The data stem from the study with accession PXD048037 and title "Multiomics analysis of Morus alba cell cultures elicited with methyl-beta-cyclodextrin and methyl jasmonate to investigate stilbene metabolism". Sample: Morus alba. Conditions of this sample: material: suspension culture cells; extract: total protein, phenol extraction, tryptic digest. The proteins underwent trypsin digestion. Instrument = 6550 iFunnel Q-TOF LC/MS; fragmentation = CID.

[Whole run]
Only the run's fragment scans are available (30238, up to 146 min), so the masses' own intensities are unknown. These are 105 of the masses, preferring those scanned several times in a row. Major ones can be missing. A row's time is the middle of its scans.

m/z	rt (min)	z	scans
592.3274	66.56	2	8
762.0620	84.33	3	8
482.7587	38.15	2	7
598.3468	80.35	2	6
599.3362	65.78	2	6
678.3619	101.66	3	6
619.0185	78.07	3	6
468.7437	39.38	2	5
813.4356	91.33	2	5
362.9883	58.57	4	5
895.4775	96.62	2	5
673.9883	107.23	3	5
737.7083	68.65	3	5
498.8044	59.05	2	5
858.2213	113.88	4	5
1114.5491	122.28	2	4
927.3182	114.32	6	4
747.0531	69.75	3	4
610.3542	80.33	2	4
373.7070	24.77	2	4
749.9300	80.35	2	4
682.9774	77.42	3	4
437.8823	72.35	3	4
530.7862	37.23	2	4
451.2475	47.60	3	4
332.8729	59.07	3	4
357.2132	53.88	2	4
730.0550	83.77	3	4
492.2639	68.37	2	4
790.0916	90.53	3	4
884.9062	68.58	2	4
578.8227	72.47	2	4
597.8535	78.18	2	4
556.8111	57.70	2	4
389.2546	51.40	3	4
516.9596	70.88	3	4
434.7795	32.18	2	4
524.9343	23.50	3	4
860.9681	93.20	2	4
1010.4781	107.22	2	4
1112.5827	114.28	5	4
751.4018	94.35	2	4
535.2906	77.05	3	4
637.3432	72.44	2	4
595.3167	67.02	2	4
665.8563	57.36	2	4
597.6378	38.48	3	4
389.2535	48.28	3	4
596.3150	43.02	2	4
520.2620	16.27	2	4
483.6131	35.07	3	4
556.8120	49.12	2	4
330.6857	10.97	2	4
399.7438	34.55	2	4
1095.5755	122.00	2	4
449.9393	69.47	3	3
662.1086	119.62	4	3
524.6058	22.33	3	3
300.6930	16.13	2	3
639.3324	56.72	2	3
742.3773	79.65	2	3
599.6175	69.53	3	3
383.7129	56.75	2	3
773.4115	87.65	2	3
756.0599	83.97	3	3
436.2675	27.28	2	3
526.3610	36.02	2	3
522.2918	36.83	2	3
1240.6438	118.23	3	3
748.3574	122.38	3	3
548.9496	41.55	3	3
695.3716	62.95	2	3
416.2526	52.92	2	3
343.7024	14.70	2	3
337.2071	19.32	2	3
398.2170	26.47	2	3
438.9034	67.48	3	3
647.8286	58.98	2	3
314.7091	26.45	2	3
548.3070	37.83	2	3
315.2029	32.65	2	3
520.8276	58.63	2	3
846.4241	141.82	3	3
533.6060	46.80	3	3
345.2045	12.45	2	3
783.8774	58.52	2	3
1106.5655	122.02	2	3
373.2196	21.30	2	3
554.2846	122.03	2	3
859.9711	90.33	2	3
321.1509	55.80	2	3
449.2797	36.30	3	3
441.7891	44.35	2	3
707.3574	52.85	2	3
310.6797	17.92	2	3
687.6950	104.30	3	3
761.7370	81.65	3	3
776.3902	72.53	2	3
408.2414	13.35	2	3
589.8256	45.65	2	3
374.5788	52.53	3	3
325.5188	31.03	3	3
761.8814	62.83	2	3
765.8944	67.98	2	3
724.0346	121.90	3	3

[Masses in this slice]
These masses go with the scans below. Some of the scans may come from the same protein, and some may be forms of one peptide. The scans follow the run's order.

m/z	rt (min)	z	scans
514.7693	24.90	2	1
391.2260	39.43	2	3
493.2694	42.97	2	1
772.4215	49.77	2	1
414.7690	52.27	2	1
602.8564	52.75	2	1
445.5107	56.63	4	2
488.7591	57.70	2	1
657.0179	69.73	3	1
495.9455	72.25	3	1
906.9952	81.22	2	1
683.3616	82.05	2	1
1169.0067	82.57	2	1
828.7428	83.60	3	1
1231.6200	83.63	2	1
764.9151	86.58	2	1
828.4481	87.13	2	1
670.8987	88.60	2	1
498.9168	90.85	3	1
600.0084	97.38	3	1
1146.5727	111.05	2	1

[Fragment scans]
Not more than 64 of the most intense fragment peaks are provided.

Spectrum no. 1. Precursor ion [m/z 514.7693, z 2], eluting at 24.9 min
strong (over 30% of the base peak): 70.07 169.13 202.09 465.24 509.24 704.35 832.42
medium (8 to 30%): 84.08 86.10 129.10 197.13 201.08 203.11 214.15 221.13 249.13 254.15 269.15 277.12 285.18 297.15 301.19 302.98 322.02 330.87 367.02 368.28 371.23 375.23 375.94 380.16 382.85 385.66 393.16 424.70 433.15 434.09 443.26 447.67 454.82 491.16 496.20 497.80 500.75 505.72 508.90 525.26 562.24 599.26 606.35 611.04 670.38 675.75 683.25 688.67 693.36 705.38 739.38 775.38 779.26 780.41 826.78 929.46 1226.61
Proposed sequence: VPGAAEESIR
Estimated probability: 90%
From: Ribonuclease (L484_011603, W9RKR0, Morus notabilis)
Explained peaks:
* 70.07 = P immonium
* 86.10 = L/I immonium
* 169.13 = a2
* 197.13 = b2
* 254.15 = b3
* 375.23 = y3
* 465.24 = y9++
* 525.26 = b6
* 704.35 = y6
* 775.38 = y7
* 832.42 = y8
* 929.46 = y9

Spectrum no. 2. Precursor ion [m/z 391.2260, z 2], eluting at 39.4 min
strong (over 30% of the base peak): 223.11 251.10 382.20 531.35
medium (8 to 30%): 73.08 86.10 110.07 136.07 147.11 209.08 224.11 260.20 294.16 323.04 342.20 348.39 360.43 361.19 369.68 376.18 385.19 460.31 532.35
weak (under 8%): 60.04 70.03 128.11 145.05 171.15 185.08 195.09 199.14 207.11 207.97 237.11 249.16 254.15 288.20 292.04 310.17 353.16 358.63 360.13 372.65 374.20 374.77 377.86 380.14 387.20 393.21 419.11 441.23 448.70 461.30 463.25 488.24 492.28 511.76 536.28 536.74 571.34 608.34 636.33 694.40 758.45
Proposed sequence: SYLGTIK
Estimated probability: 85%
From: Histone deacetylase (L484_008993, W9R3E8, Morus notabilis)
Explained peaks:
* 60.04 = a1
* 86.10 = L/I immonium
* 136.07 = Y immonium
* 147.11 = y1
* 223.11 = a2
* 251.10 = b2
* 260.20 = y2
* 531.35 = y5
* 694.40 = y6

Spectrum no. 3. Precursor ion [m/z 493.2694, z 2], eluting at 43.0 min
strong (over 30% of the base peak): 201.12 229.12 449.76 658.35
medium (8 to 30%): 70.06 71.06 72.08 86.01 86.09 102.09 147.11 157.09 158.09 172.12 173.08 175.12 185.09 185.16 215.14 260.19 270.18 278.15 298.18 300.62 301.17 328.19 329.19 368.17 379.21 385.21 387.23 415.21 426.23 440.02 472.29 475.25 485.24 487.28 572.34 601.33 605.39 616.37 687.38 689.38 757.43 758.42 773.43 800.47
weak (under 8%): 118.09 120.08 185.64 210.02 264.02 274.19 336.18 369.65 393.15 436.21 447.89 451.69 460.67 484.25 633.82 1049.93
Proposed sequence: DLVGPELSR
Estimated probability: 95%
From: UDP-glucose 4-epimerase (L484_010554, W9SZ80, Morus notabilis)
Explained peaks:
* 70.06 = P immonium
* 72.08 = V immonium
* 86.09 = L/I immonium
* 158.09 = y1-NH3
* 175.12 = y1
* 201.12 = a2
* 229.12 = b2
* 270.18 = int. LVG
* 301.17 = y5++
* 328.19 = b3
* 379.21 = y7++
* 385.21 = b4
* 601.33 = y5
* 658.35 = y6
* 757.43 = y7

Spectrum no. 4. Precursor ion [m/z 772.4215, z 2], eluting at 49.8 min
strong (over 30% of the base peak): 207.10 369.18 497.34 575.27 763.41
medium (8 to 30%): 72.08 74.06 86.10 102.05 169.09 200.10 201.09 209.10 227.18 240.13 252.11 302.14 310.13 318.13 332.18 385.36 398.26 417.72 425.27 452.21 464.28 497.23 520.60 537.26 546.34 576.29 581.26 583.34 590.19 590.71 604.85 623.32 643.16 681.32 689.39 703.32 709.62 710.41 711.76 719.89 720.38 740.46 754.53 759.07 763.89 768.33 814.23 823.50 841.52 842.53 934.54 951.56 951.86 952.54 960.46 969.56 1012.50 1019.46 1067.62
Proposed sequence: LLVK(+43.01)SGVTQPAAETS
Estimated probability: 90%
From: Proteasome subunit alpha type (L484_017207, W9R3I6, Morus notabilis)
Explained peaks:
* 72.08 = V immonium
* 74.06 = T immonium
* 86.10 = L/I immonium
* 102.05 = E immonium
* 207.10 = y2
* 240.13 = int. PAA
* 302.14 = int. AET
* 318.13 = y3-H2O
* 369.18 = int. PAAE
* 497.34 = b4
* 575.27 = y6
* 604.85 = b12++
* 703.32 = y7
* 740.46 = b7
* 763.41 = prec-H2O++
* 823.50 = b8-H2O
* 841.52 = b8
* 951.56 = b9-H2O
* 952.54 = b9-NH3
* 960.46 = y10
* 969.56 = b9

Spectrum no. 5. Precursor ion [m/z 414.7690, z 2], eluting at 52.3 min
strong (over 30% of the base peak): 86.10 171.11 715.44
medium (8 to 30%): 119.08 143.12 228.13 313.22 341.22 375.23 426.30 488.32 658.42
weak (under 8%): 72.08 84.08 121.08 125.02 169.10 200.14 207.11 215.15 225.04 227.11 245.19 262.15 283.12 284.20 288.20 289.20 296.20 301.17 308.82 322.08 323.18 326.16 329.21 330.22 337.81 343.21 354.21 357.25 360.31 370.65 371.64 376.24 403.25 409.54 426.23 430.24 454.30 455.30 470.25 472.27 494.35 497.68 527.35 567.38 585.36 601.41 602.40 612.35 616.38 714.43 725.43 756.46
Proposed sequence: LGGLLISR
Estimated probability: 99%
From: Glycine-rich protein (L484_021067, W9R1K2, Morus notabilis)
Explained peaks:
* 86.10 = L/I immonium
* 143.12 = a2
* 171.11 = b2
* 200.14 = a3
* 228.13 = b3
* 262.15 = y2
* 284.20 = int. GLL
* 313.22 = a4
* 341.22 = b4
* 375.23 = y3
* 426.30 = a5
* 454.30 = b5
* 488.32 = y4
* 567.38 = b6
* 601.41 = y5
* 658.42 = y6
* 715.44 = y7

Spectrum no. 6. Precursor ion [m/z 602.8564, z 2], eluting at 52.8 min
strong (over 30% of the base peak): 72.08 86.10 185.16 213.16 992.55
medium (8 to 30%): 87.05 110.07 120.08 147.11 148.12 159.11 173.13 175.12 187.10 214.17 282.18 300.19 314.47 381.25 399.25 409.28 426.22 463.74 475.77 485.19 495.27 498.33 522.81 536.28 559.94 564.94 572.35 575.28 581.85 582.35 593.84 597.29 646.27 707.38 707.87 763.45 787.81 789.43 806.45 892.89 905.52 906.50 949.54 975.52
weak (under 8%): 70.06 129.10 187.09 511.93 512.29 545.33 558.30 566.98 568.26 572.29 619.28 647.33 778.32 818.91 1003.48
Proposed sequence: VISVVK(+43.01)NFQK
Estimated probability: 90%
From: Acyl carrier protein (L484_005582, W9RQC9, Morus notabilis)
Explained peaks:
* 72.08 = V immonium
* 86.10 = L/I immonium
* 87.05 = N immonium
* 120.08 = F immonium
* 129.10 = y1-H2O
* 185.16 = a2
* 213.16 = b2
* 282.18 = b3-H2O
* 300.19 = b3
* 381.25 = b4-H2O
* 399.25 = b4
* 498.33 = b5
* 536.28 = y4
* 593.84 = prec-H2O++
* 707.38 = y5
* 789.43 = y6-NH3
* 806.45 = y6
* 905.52 = y7
* 975.52 = y8-NH3
* 992.55 = y8

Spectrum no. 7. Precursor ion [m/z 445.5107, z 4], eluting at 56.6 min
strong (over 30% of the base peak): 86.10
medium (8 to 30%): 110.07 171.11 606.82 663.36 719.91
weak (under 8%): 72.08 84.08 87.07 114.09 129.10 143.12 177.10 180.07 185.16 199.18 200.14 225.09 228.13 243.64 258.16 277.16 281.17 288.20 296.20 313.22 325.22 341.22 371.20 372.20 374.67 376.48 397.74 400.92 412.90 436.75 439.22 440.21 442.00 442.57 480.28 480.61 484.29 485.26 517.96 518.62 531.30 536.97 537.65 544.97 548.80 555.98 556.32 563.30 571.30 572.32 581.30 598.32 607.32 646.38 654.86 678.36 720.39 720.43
Against scan 5, this peptide measures about 950.49 Da heavier. Shared peaks include that scan's b2, b3 and b4.
Proposed sequence: LGGLLISRPVDSSLSHK
Estimated probability: 99%
From: Glycine-rich protein (L484_021067, W9R1K2, Morus notabilis)
Explained peaks:
* 72.08 = V immonium
* 84.08 = K-NH3 immonium
* 86.10 = L/I immonium
* 110.07 = H immonium
* 143.12 = a2
* 171.11 = b2
* 177.10 = y3-H2O++
* 200.14 = a3
* 228.13 = b3
* 277.16 = y5-H2O++
* 341.22 = b4
* 371.20 = y3
* 442.57 = y12+++
* 480.28 = y13+++
* 484.29 = y4
* 485.26 = y9++
* 517.96 = y14+++
* 536.97 = y15+++
* 544.97 = b16+++
* 555.98 = y16+++
* 556.32 = y16+++ 13C
* 563.30 = y10++
* 606.82 = y11++
* 654.86 = y12-NH3++
* 663.36 = y12++
* 719.91 = y13++

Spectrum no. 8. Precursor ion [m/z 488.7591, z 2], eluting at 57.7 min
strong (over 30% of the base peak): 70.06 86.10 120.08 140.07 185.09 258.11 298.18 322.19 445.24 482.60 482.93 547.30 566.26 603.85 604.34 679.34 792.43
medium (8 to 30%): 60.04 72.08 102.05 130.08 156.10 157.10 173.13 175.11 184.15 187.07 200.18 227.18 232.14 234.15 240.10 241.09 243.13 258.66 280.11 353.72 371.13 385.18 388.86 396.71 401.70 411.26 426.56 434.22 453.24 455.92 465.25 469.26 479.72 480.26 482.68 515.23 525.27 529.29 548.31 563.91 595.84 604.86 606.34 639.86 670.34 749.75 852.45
Proposed sequence: SPLLEDFR
Estimated probability: 98%
From: WPP domain-containing protein (L484_001000, W9RR90, Morus notabilis)
Explained peaks:
* 60.04 = a1
* 70.06 = P immonium
* 86.10 = L/I immonium
* 120.08 = F immonium
* 157.10 = a2
* 185.09 = b2
* 298.18 = b3
* 322.19 = y2
* 396.71 = y6++
* 411.26 = b4
* 445.24 = y7++
* 566.26 = y4
* 679.34 = y5
* 792.43 = y6

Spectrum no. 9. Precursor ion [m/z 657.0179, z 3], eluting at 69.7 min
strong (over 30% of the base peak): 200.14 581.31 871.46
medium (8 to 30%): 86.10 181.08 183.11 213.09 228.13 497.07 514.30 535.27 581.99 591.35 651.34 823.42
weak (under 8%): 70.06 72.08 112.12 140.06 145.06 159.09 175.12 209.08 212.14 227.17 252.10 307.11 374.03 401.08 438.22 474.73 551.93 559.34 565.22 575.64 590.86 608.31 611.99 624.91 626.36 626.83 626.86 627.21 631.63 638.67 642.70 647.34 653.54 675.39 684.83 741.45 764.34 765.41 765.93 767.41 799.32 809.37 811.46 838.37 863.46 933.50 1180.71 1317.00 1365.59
Proposed sequence: NIPDYDAPTQLVKPLER
Estimated probability: 85%
From: UDP-arabinopyranose mutase (L484_007366, W9QXM6, Morus notabilis)
Explained peaks:
* 70.06 = P immonium
* 72.08 = V immonium
* 86.10 = L/I immonium
* 175.12 = y1
* 200.14 = a2
* 213.09 = int. PD
* 228.13 = b2
* 514.30 = y4
* 590.86 = y10++
* 626.36 = y11++
* 651.34 = prec-NH3+++
* 675.39 = y12-NH3++
* 741.45 = y6
* 765.41 = y13++
* 871.46 = y15++
* 1180.71 = y10

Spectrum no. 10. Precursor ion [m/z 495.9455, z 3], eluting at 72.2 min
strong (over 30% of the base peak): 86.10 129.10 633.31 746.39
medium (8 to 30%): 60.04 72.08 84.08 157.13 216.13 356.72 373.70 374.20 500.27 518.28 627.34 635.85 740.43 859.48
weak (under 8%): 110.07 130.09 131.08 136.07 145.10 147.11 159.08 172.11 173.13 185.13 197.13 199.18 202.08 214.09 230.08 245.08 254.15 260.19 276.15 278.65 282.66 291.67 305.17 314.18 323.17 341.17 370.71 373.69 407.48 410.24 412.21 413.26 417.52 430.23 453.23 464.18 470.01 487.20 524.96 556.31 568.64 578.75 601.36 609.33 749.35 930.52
Proposed sequence: SKPGVSALIDELEK
Estimated probability: 99%
From: Glycine-rich protein (L484_021067, W9R1K2, Morus notabilis)
Explained peaks:
* 60.04 = S immonium
* 72.08 = V immonium
* 86.10 = L/I immonium
* 129.10 = y1-H2O
* 130.09 = y1-NH3
* 157.13 = int. AL-CO
* 159.08 = int. SA
* 185.13 = int. AL
* 216.13 = b2
* 245.08 = int. DE
* 276.15 = y2
* 305.17 = b7-H2O++
* 314.18 = b7++
* 370.71 = b8++
* 373.70 = y6++
* 430.23 = y7++
* 487.20 = int. DELE
* 500.27 = y4-H2O
* 518.28 = y4
* 556.31 = b6
* 609.33 = b7-H2O
* 627.34 = b7
* 633.31 = y5
* 635.85 = y12++
* 740.43 = b8
* 746.39 = y6
* 859.48 = y7
* 930.52 = y8

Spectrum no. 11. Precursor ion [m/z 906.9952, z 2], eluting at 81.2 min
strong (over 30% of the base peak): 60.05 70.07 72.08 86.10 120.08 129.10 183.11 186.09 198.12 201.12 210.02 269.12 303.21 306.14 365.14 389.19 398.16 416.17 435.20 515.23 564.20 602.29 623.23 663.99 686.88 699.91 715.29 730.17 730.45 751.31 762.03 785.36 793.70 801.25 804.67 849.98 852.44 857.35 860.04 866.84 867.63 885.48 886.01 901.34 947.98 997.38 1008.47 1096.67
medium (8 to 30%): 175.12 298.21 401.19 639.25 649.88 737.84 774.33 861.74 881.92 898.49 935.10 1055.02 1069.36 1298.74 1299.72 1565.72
Proposed sequence: (+43.01)-AATEVSDGPVLSLINKR
Estimated probability: 85%
From: Glycine-rich protein (L484_021067, W9R1K2, Morus notabilis)
Explained peaks:
* 70.07 = P immonium
* 72.08 = V immonium
* 86.10 = L/I immonium
* 175.12 = y1
* 186.09 = b2
* 269.12 = b3-H2O
* 303.21 = y2
* 416.17 = b4
* 602.29 = b6
* 649.88 = y12++
* 730.45 = y6
* 774.33 = b8
* 849.98 = y16++
* 898.49 = prec-NH3++
* 1096.67 = y10
* 1298.74 = y12

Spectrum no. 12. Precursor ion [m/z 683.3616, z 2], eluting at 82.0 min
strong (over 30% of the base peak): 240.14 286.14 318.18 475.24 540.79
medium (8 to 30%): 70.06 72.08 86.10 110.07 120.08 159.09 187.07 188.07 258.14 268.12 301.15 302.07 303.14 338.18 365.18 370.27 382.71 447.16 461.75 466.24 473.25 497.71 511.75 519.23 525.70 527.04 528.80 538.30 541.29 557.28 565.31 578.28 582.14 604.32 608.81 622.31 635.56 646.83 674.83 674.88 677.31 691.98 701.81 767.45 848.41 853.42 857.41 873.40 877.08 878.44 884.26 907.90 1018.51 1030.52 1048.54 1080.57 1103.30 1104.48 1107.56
Proposed sequence: EGVPTAVSHGLWL
Estimated probability: 40%
From: UDP-arabinopyranose mutase (L484_007366, W9QXM6, Morus notabilis), if the peptide is right
Explained peaks:
* 70.06 = P immonium
* 72.08 = V immonium
* 86.10 = L/I immonium
* 110.07 = H immonium
* 159.09 = W immonium
* 187.07 = b2
* 258.14 = a3
* 286.14 = b3
* 318.18 = y2
* 365.18 = b4-H2O
* 466.24 = b5-H2O
* 540.79 = y10++
* 608.81 = b12-H2O++
* 878.44 = b9
* 1030.52 = b11-H2O
* 1048.54 = b11
* 1080.57 = y10

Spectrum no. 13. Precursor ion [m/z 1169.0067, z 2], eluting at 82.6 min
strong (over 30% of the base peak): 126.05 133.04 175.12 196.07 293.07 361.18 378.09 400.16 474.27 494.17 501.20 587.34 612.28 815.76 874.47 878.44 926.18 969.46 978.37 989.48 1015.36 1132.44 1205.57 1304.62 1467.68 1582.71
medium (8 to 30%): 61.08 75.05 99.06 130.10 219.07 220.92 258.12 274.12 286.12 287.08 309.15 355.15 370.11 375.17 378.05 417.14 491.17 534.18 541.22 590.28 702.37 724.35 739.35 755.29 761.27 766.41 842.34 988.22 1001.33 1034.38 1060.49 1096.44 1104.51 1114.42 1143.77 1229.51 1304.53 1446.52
Proposed sequence: GC(+57.02)C(+57.02)LTYDYVTDDATDLLGER
Estimated probability: 99%
From: Glycine-rich protein (L484_021067, W9R1K2, Morus notabilis)
Explained peaks:
* 133.04 = C(cam) immonium
* 175.12 = y1
* 274.12 = int. C(+57.02)L
* 361.18 = y3
* 375.17 = int. C(+57.02)LT
* 378.09 = b3
* 474.27 = y4
* 491.17 = b4
* 587.34 = y5
* 702.37 = y6
* 755.29 = b6
* 874.47 = y8
* 989.48 = y9
* 1015.36 = b8-H2O
* 1060.49 = y18++
* 1104.51 = y10
* 1114.42 = b9-H2O
* 1132.44 = b9
* 1205.57 = y11
* 1304.62 = y12
* 1467.68 = y13
* 1582.71 = y14

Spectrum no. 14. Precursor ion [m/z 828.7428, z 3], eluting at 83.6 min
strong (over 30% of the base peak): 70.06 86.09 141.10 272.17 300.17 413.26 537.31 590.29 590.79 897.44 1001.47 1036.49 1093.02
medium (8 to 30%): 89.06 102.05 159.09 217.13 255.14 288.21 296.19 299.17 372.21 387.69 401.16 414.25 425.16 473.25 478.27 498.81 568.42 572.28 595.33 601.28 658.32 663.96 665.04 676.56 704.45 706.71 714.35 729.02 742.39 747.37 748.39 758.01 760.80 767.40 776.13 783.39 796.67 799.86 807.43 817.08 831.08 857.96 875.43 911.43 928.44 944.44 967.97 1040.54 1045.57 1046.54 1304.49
Proposed sequence: LWLANSDQLIEPNANSTYSGLR with a sodium ion in place of a proton (+21.982 Da) (unlocalised)
Estimated probability: 40%
From: Glycine-rich protein (L484_021067, W9R1K2, Morus notabilis), if the peptide is right
Explained peaks:
* 70.06 = P immonium
* 86.09 = L/I immonium
* 272.17 = a2
* 300.17 = b2
* 413.26 = b3
* 414.25 = y4-H2O
* 590.29 = y11++
* 590.79 = y11++ 13C
* 595.33 = y5
* 729.02 = y20+++
* 783.39 = y7
* 897.44 = y8
* 1036.49 = y19++
* 1093.02 = y20++

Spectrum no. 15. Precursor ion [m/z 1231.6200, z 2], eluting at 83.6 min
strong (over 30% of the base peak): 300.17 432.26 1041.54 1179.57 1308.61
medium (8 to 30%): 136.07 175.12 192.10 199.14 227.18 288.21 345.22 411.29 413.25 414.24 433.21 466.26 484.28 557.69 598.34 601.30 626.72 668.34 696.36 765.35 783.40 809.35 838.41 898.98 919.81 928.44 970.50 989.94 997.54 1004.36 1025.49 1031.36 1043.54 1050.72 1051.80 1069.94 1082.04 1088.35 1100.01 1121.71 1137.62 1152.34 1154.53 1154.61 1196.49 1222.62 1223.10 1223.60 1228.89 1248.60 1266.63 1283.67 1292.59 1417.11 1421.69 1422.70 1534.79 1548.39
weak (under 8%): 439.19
Proposed sequence: LWLANSDQLIEPNANSTYSGLR
Estimated probability: 99%
From: Glycine-rich protein (L484_021067, W9R1K2, Morus notabilis)
Explained peaks:
* 175.12 = y1
* 288.21 = y2
* 300.17 = b2
* 345.22 = y3
* 413.25 = b3
* 432.26 = y4
* 484.28 = b4
* 598.34 = b5
* 668.34 = b6-NH3
* 696.36 = y6
* 783.40 = y7
* 928.44 = b8
* 1025.49 = y19++
* 1041.54 = b9
* 1082.04 = y20++
* 1154.61 = b10
* 1179.57 = y11
* 1222.62 = prec-H2O++
* 1223.10 = prec-NH3++
* 1223.60 = prec-NH3++ 13C
* 1266.63 = b11-NH3
* 1283.67 = b11
* 1308.61 = y12
* 1421.69 = y13
* 1422.70 = y13 13C
* 1534.79 = y14

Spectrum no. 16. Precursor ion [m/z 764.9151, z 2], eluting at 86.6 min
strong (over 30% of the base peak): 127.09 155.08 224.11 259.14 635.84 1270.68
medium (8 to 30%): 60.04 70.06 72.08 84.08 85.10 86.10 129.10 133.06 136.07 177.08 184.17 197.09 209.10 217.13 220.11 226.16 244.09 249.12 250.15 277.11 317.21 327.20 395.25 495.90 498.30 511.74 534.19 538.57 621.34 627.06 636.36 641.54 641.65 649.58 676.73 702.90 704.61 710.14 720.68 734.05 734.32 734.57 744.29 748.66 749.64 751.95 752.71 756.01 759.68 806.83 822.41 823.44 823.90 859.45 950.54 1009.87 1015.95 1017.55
Proposed sequence: none found

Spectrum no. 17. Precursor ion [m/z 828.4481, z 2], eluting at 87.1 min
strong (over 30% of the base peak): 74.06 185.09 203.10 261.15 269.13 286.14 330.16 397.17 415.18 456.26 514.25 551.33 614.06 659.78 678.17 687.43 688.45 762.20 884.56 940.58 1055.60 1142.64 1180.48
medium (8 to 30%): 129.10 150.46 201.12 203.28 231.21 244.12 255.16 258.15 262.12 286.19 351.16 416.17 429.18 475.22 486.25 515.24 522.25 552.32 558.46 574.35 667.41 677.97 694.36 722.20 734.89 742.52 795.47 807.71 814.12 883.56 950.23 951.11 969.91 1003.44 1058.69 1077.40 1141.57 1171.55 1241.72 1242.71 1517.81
Proposed sequence: (+42.01)-AATEVSDGPVLSLINK
Estimated probability: 99%
From: Glycine-rich protein (L484_021067, W9R1K2, Morus notabilis)
Explained peaks:
* 74.06 = T immonium
* 185.09 = b2
* 258.15 = a3
* 261.15 = y2
* 286.14 = b3
* 330.16 = int. TEV
* 397.17 = b4-H2O
* 415.18 = b4
* 514.25 = b5
* 574.35 = y5
* 687.43 = y6
* 883.56 = y8
* 940.58 = y9
* 1055.60 = y10
* 1142.64 = y11
* 1241.72 = y12

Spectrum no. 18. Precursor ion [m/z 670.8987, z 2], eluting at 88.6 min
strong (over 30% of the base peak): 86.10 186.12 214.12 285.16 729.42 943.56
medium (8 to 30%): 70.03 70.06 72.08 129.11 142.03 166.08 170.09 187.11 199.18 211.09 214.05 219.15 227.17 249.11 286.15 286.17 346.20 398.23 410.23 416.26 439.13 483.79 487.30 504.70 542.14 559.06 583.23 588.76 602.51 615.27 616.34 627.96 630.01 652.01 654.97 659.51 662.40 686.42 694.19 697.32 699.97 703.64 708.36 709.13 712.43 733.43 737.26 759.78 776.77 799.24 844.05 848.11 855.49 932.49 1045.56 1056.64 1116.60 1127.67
Proposed sequence: NVAITLLEAGLAR
Estimated probability: 99%
From: Ribonuclease (L484_011603, W9RKR0, Morus notabilis)
Explained peaks:
* 72.08 = V immonium
* 86.10 = L/I immonium
* 186.12 = a2
* 214.12 = b2
* 285.16 = b3
* 398.23 = b4
* 416.26 = y4
* 487.30 = y5
* 616.34 = y6
* 729.42 = y7
* 943.56 = y9
* 1056.64 = y10
* 1127.67 = y11

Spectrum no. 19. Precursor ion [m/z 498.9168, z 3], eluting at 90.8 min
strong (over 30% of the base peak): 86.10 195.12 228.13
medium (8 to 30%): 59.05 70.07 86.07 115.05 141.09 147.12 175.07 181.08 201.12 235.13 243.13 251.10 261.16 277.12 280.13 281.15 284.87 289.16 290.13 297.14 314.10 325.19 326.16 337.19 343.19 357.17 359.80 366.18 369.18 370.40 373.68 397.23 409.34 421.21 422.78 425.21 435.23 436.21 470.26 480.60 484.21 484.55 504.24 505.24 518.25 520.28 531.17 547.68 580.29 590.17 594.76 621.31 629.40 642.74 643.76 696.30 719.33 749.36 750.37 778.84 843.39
Proposed sequence: NLEFLEQWRPY
Estimated probability: 85%
From: UDP-arabinopyranose mutase (L484_007366, W9QXM6, Morus notabilis)
Explained peaks:
* 70.07 = P immonium
* 86.10 = L/I immonium
* 228.13 = b2
* 357.17 = b3
* 435.23 = y3
* 504.24 = b4
* 518.25 = int. FLEQ
* 621.31 = y4
* 749.36 = y5

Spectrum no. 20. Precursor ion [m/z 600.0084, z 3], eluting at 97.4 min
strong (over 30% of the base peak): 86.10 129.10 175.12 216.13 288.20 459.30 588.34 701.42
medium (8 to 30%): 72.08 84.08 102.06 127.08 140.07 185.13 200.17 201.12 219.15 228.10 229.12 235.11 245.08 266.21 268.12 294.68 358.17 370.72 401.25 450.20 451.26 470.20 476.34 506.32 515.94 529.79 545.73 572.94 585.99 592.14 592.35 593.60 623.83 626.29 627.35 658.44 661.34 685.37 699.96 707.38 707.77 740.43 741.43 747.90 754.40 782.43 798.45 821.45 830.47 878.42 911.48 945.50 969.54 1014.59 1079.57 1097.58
Compared with scan 10, the neutral mass is about 312.19 Da heavier. Shared peaks include that scan's b2, b7, b8 and b8++. Shifted by that mass, divided by the ion's charge: scan 10's y2 to 588.34 (y4 here), y4 to 830.47 (y6 here), y5 to 945.50 (y7 here), y6++ to 529.79 (y8++ here).
Proposed sequence: SKPGVSALIDELEK(+43.01)LR
Estimated probability: 90%
From: Glycine-rich protein (L484_021067, W9R1K2, Morus notabilis)
Explained peaks:
* 72.08 = V immonium
* 84.08 = K-NH3 immonium
* 86.10 = L/I immonium
* 102.06 = E immonium
* 175.12 = y1
* 216.13 = b2
* 288.20 = y2
* 294.68 = y4++
* 370.72 = b8++
* 451.26 = b5-H2O
* 459.30 = y3
* 529.79 = y8++
* 588.34 = y4
* 627.35 = b7
* 661.34 = b13-H2O++
* 740.43 = b8
* 830.47 = y6
* 945.50 = y7
* 1079.57 = b11-H2O
* 1097.58 = b11

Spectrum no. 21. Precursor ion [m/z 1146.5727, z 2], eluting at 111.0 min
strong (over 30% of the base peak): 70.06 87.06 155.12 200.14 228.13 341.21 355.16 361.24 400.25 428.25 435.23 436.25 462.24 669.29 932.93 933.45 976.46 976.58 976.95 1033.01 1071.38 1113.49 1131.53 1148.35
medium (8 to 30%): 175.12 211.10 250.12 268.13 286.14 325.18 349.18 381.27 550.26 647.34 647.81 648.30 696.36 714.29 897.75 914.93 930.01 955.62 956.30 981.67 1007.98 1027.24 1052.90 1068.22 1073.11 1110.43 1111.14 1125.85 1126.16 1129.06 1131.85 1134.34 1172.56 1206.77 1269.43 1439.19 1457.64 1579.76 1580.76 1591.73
Proposed sequence: NILSPSTPFFFNTLYDPYR
Estimated probability: 45%
Other candidates: NLLSPSTPFFFNTLYDPYR - 45%
The sequence fits with Ile and with Leu.
From: UDP-arabinopyranose mutase (L484_007366, W9QXM6, Morus notabilis)
Explained peaks (best match):
* 87.06 = a1
* 175.12 = y1
* 200.14 = a2
* 211.10 = b2-NH3
* 228.13 = b2
* 286.14 = int. PST
* 341.21 = b3
* 400.25 = a4
* 428.25 = b4
* 550.26 = y4
* 696.36 = b7-NH3
* 976.46 = y16++
* 1033.01 = y17++
* 1579.76 = y12
* 1580.76 = y12 13C

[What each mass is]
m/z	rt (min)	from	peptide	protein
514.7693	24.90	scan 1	VPGAAEESIR	Ribonuclease (W9RKR0)
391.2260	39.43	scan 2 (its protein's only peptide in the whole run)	SYLGTIK	Histone deacetylase (W9R3E8) (rests on one peptide)
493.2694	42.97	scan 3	DLVGPELSR	UDP-glucose 4-epimerase (W9SZ80)
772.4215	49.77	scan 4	LLVK(+43.01)SGVTQPAAETS	Proteasome subunit alpha type (W9R3I6)
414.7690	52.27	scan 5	LGGLLISR	Glycine-rich protein (W9R1K2)
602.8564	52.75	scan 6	VISVVK(+43.01)NFQK	Acyl carrier protein (W9RQC9)
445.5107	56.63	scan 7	LGGLLISRPVDSSLSHK	Glycine-rich protein (W9R1K2)
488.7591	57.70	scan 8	SPLLEDFR	WPP domain-containing protein (W9RR90)
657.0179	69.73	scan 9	NIPDYDAPTQLVKPLER	UDP-arabinopyranose mutase (W9QXM6)
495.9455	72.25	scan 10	SKPGVSALIDELEK	Glycine-rich protein (W9R1K2)
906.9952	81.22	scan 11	(+43.01)-AATEVSDGPVLSLINKR	Glycine-rich protein (W9R1K2)
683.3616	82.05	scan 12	EGVPTAVSHGLWL (only a guess)	UDP-arabinopyranose mutase (W9QXM6), if the peptide is right
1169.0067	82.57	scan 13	GC(+57.02)C(+57.02)LTYDYVTDDATDLLGER	Glycine-rich protein (W9R1K2)
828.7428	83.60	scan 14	LWLANSDQLIEPNANSTYSGLR, carrying a sodium ion in place of a proton (+21.982 Da) at an undetermined site (only a guess)	Glycine-rich protein (W9R1K2), if the peptide is right
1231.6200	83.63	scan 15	LWLANSDQLIEPNANSTYSGLR	Glycine-rich protein (W9R1K2)
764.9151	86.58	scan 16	not assigned	-
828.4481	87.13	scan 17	(+42.01)-AATEVSDGPVLSLINK	Glycine-rich protein (W9R1K2)
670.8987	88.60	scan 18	NVAITLLEAGLAR	Ribonuclease (W9RKR0)
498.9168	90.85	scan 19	NLEFLEQWRPY	UDP-arabinopyranose mutase (W9QXM6)
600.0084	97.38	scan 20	SKPGVSALIDELEK(+43.01)LR	Glycine-rich protein (W9R1K2)
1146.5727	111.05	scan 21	NILSPSTPFFFNTLYDPYR (I or L uncertain)	UDP-arabinopyranose mutase (W9QXM6)

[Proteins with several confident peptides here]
- Scans 1 and 18: 2 peptides of Ribonuclease (L484_011603, W9RKR0, Morus notabilis). These scans cover residues 155-164 and 665-677 of its 986 residues.
- Scans 5, 7, 10, 11, 13, 15, 17 and 20: 8 peptides of Glycine-rich protein (L484_021067, W9R1K2, Morus notabilis). These scans cover residues 2-18, 52-67, 149-168, 176-192 and 204-225 of its 458 residues. Scan 14 may belong here too.
- Scans 9, 19 and 21: 3 peptides of UDP-arabinopyranose mutase (L484_007366, W9QXM6, Morus notabilis). These scans cover residues 25-35, 127-145 and 173-189 of its 365 residues. Scan 12 may belong here too.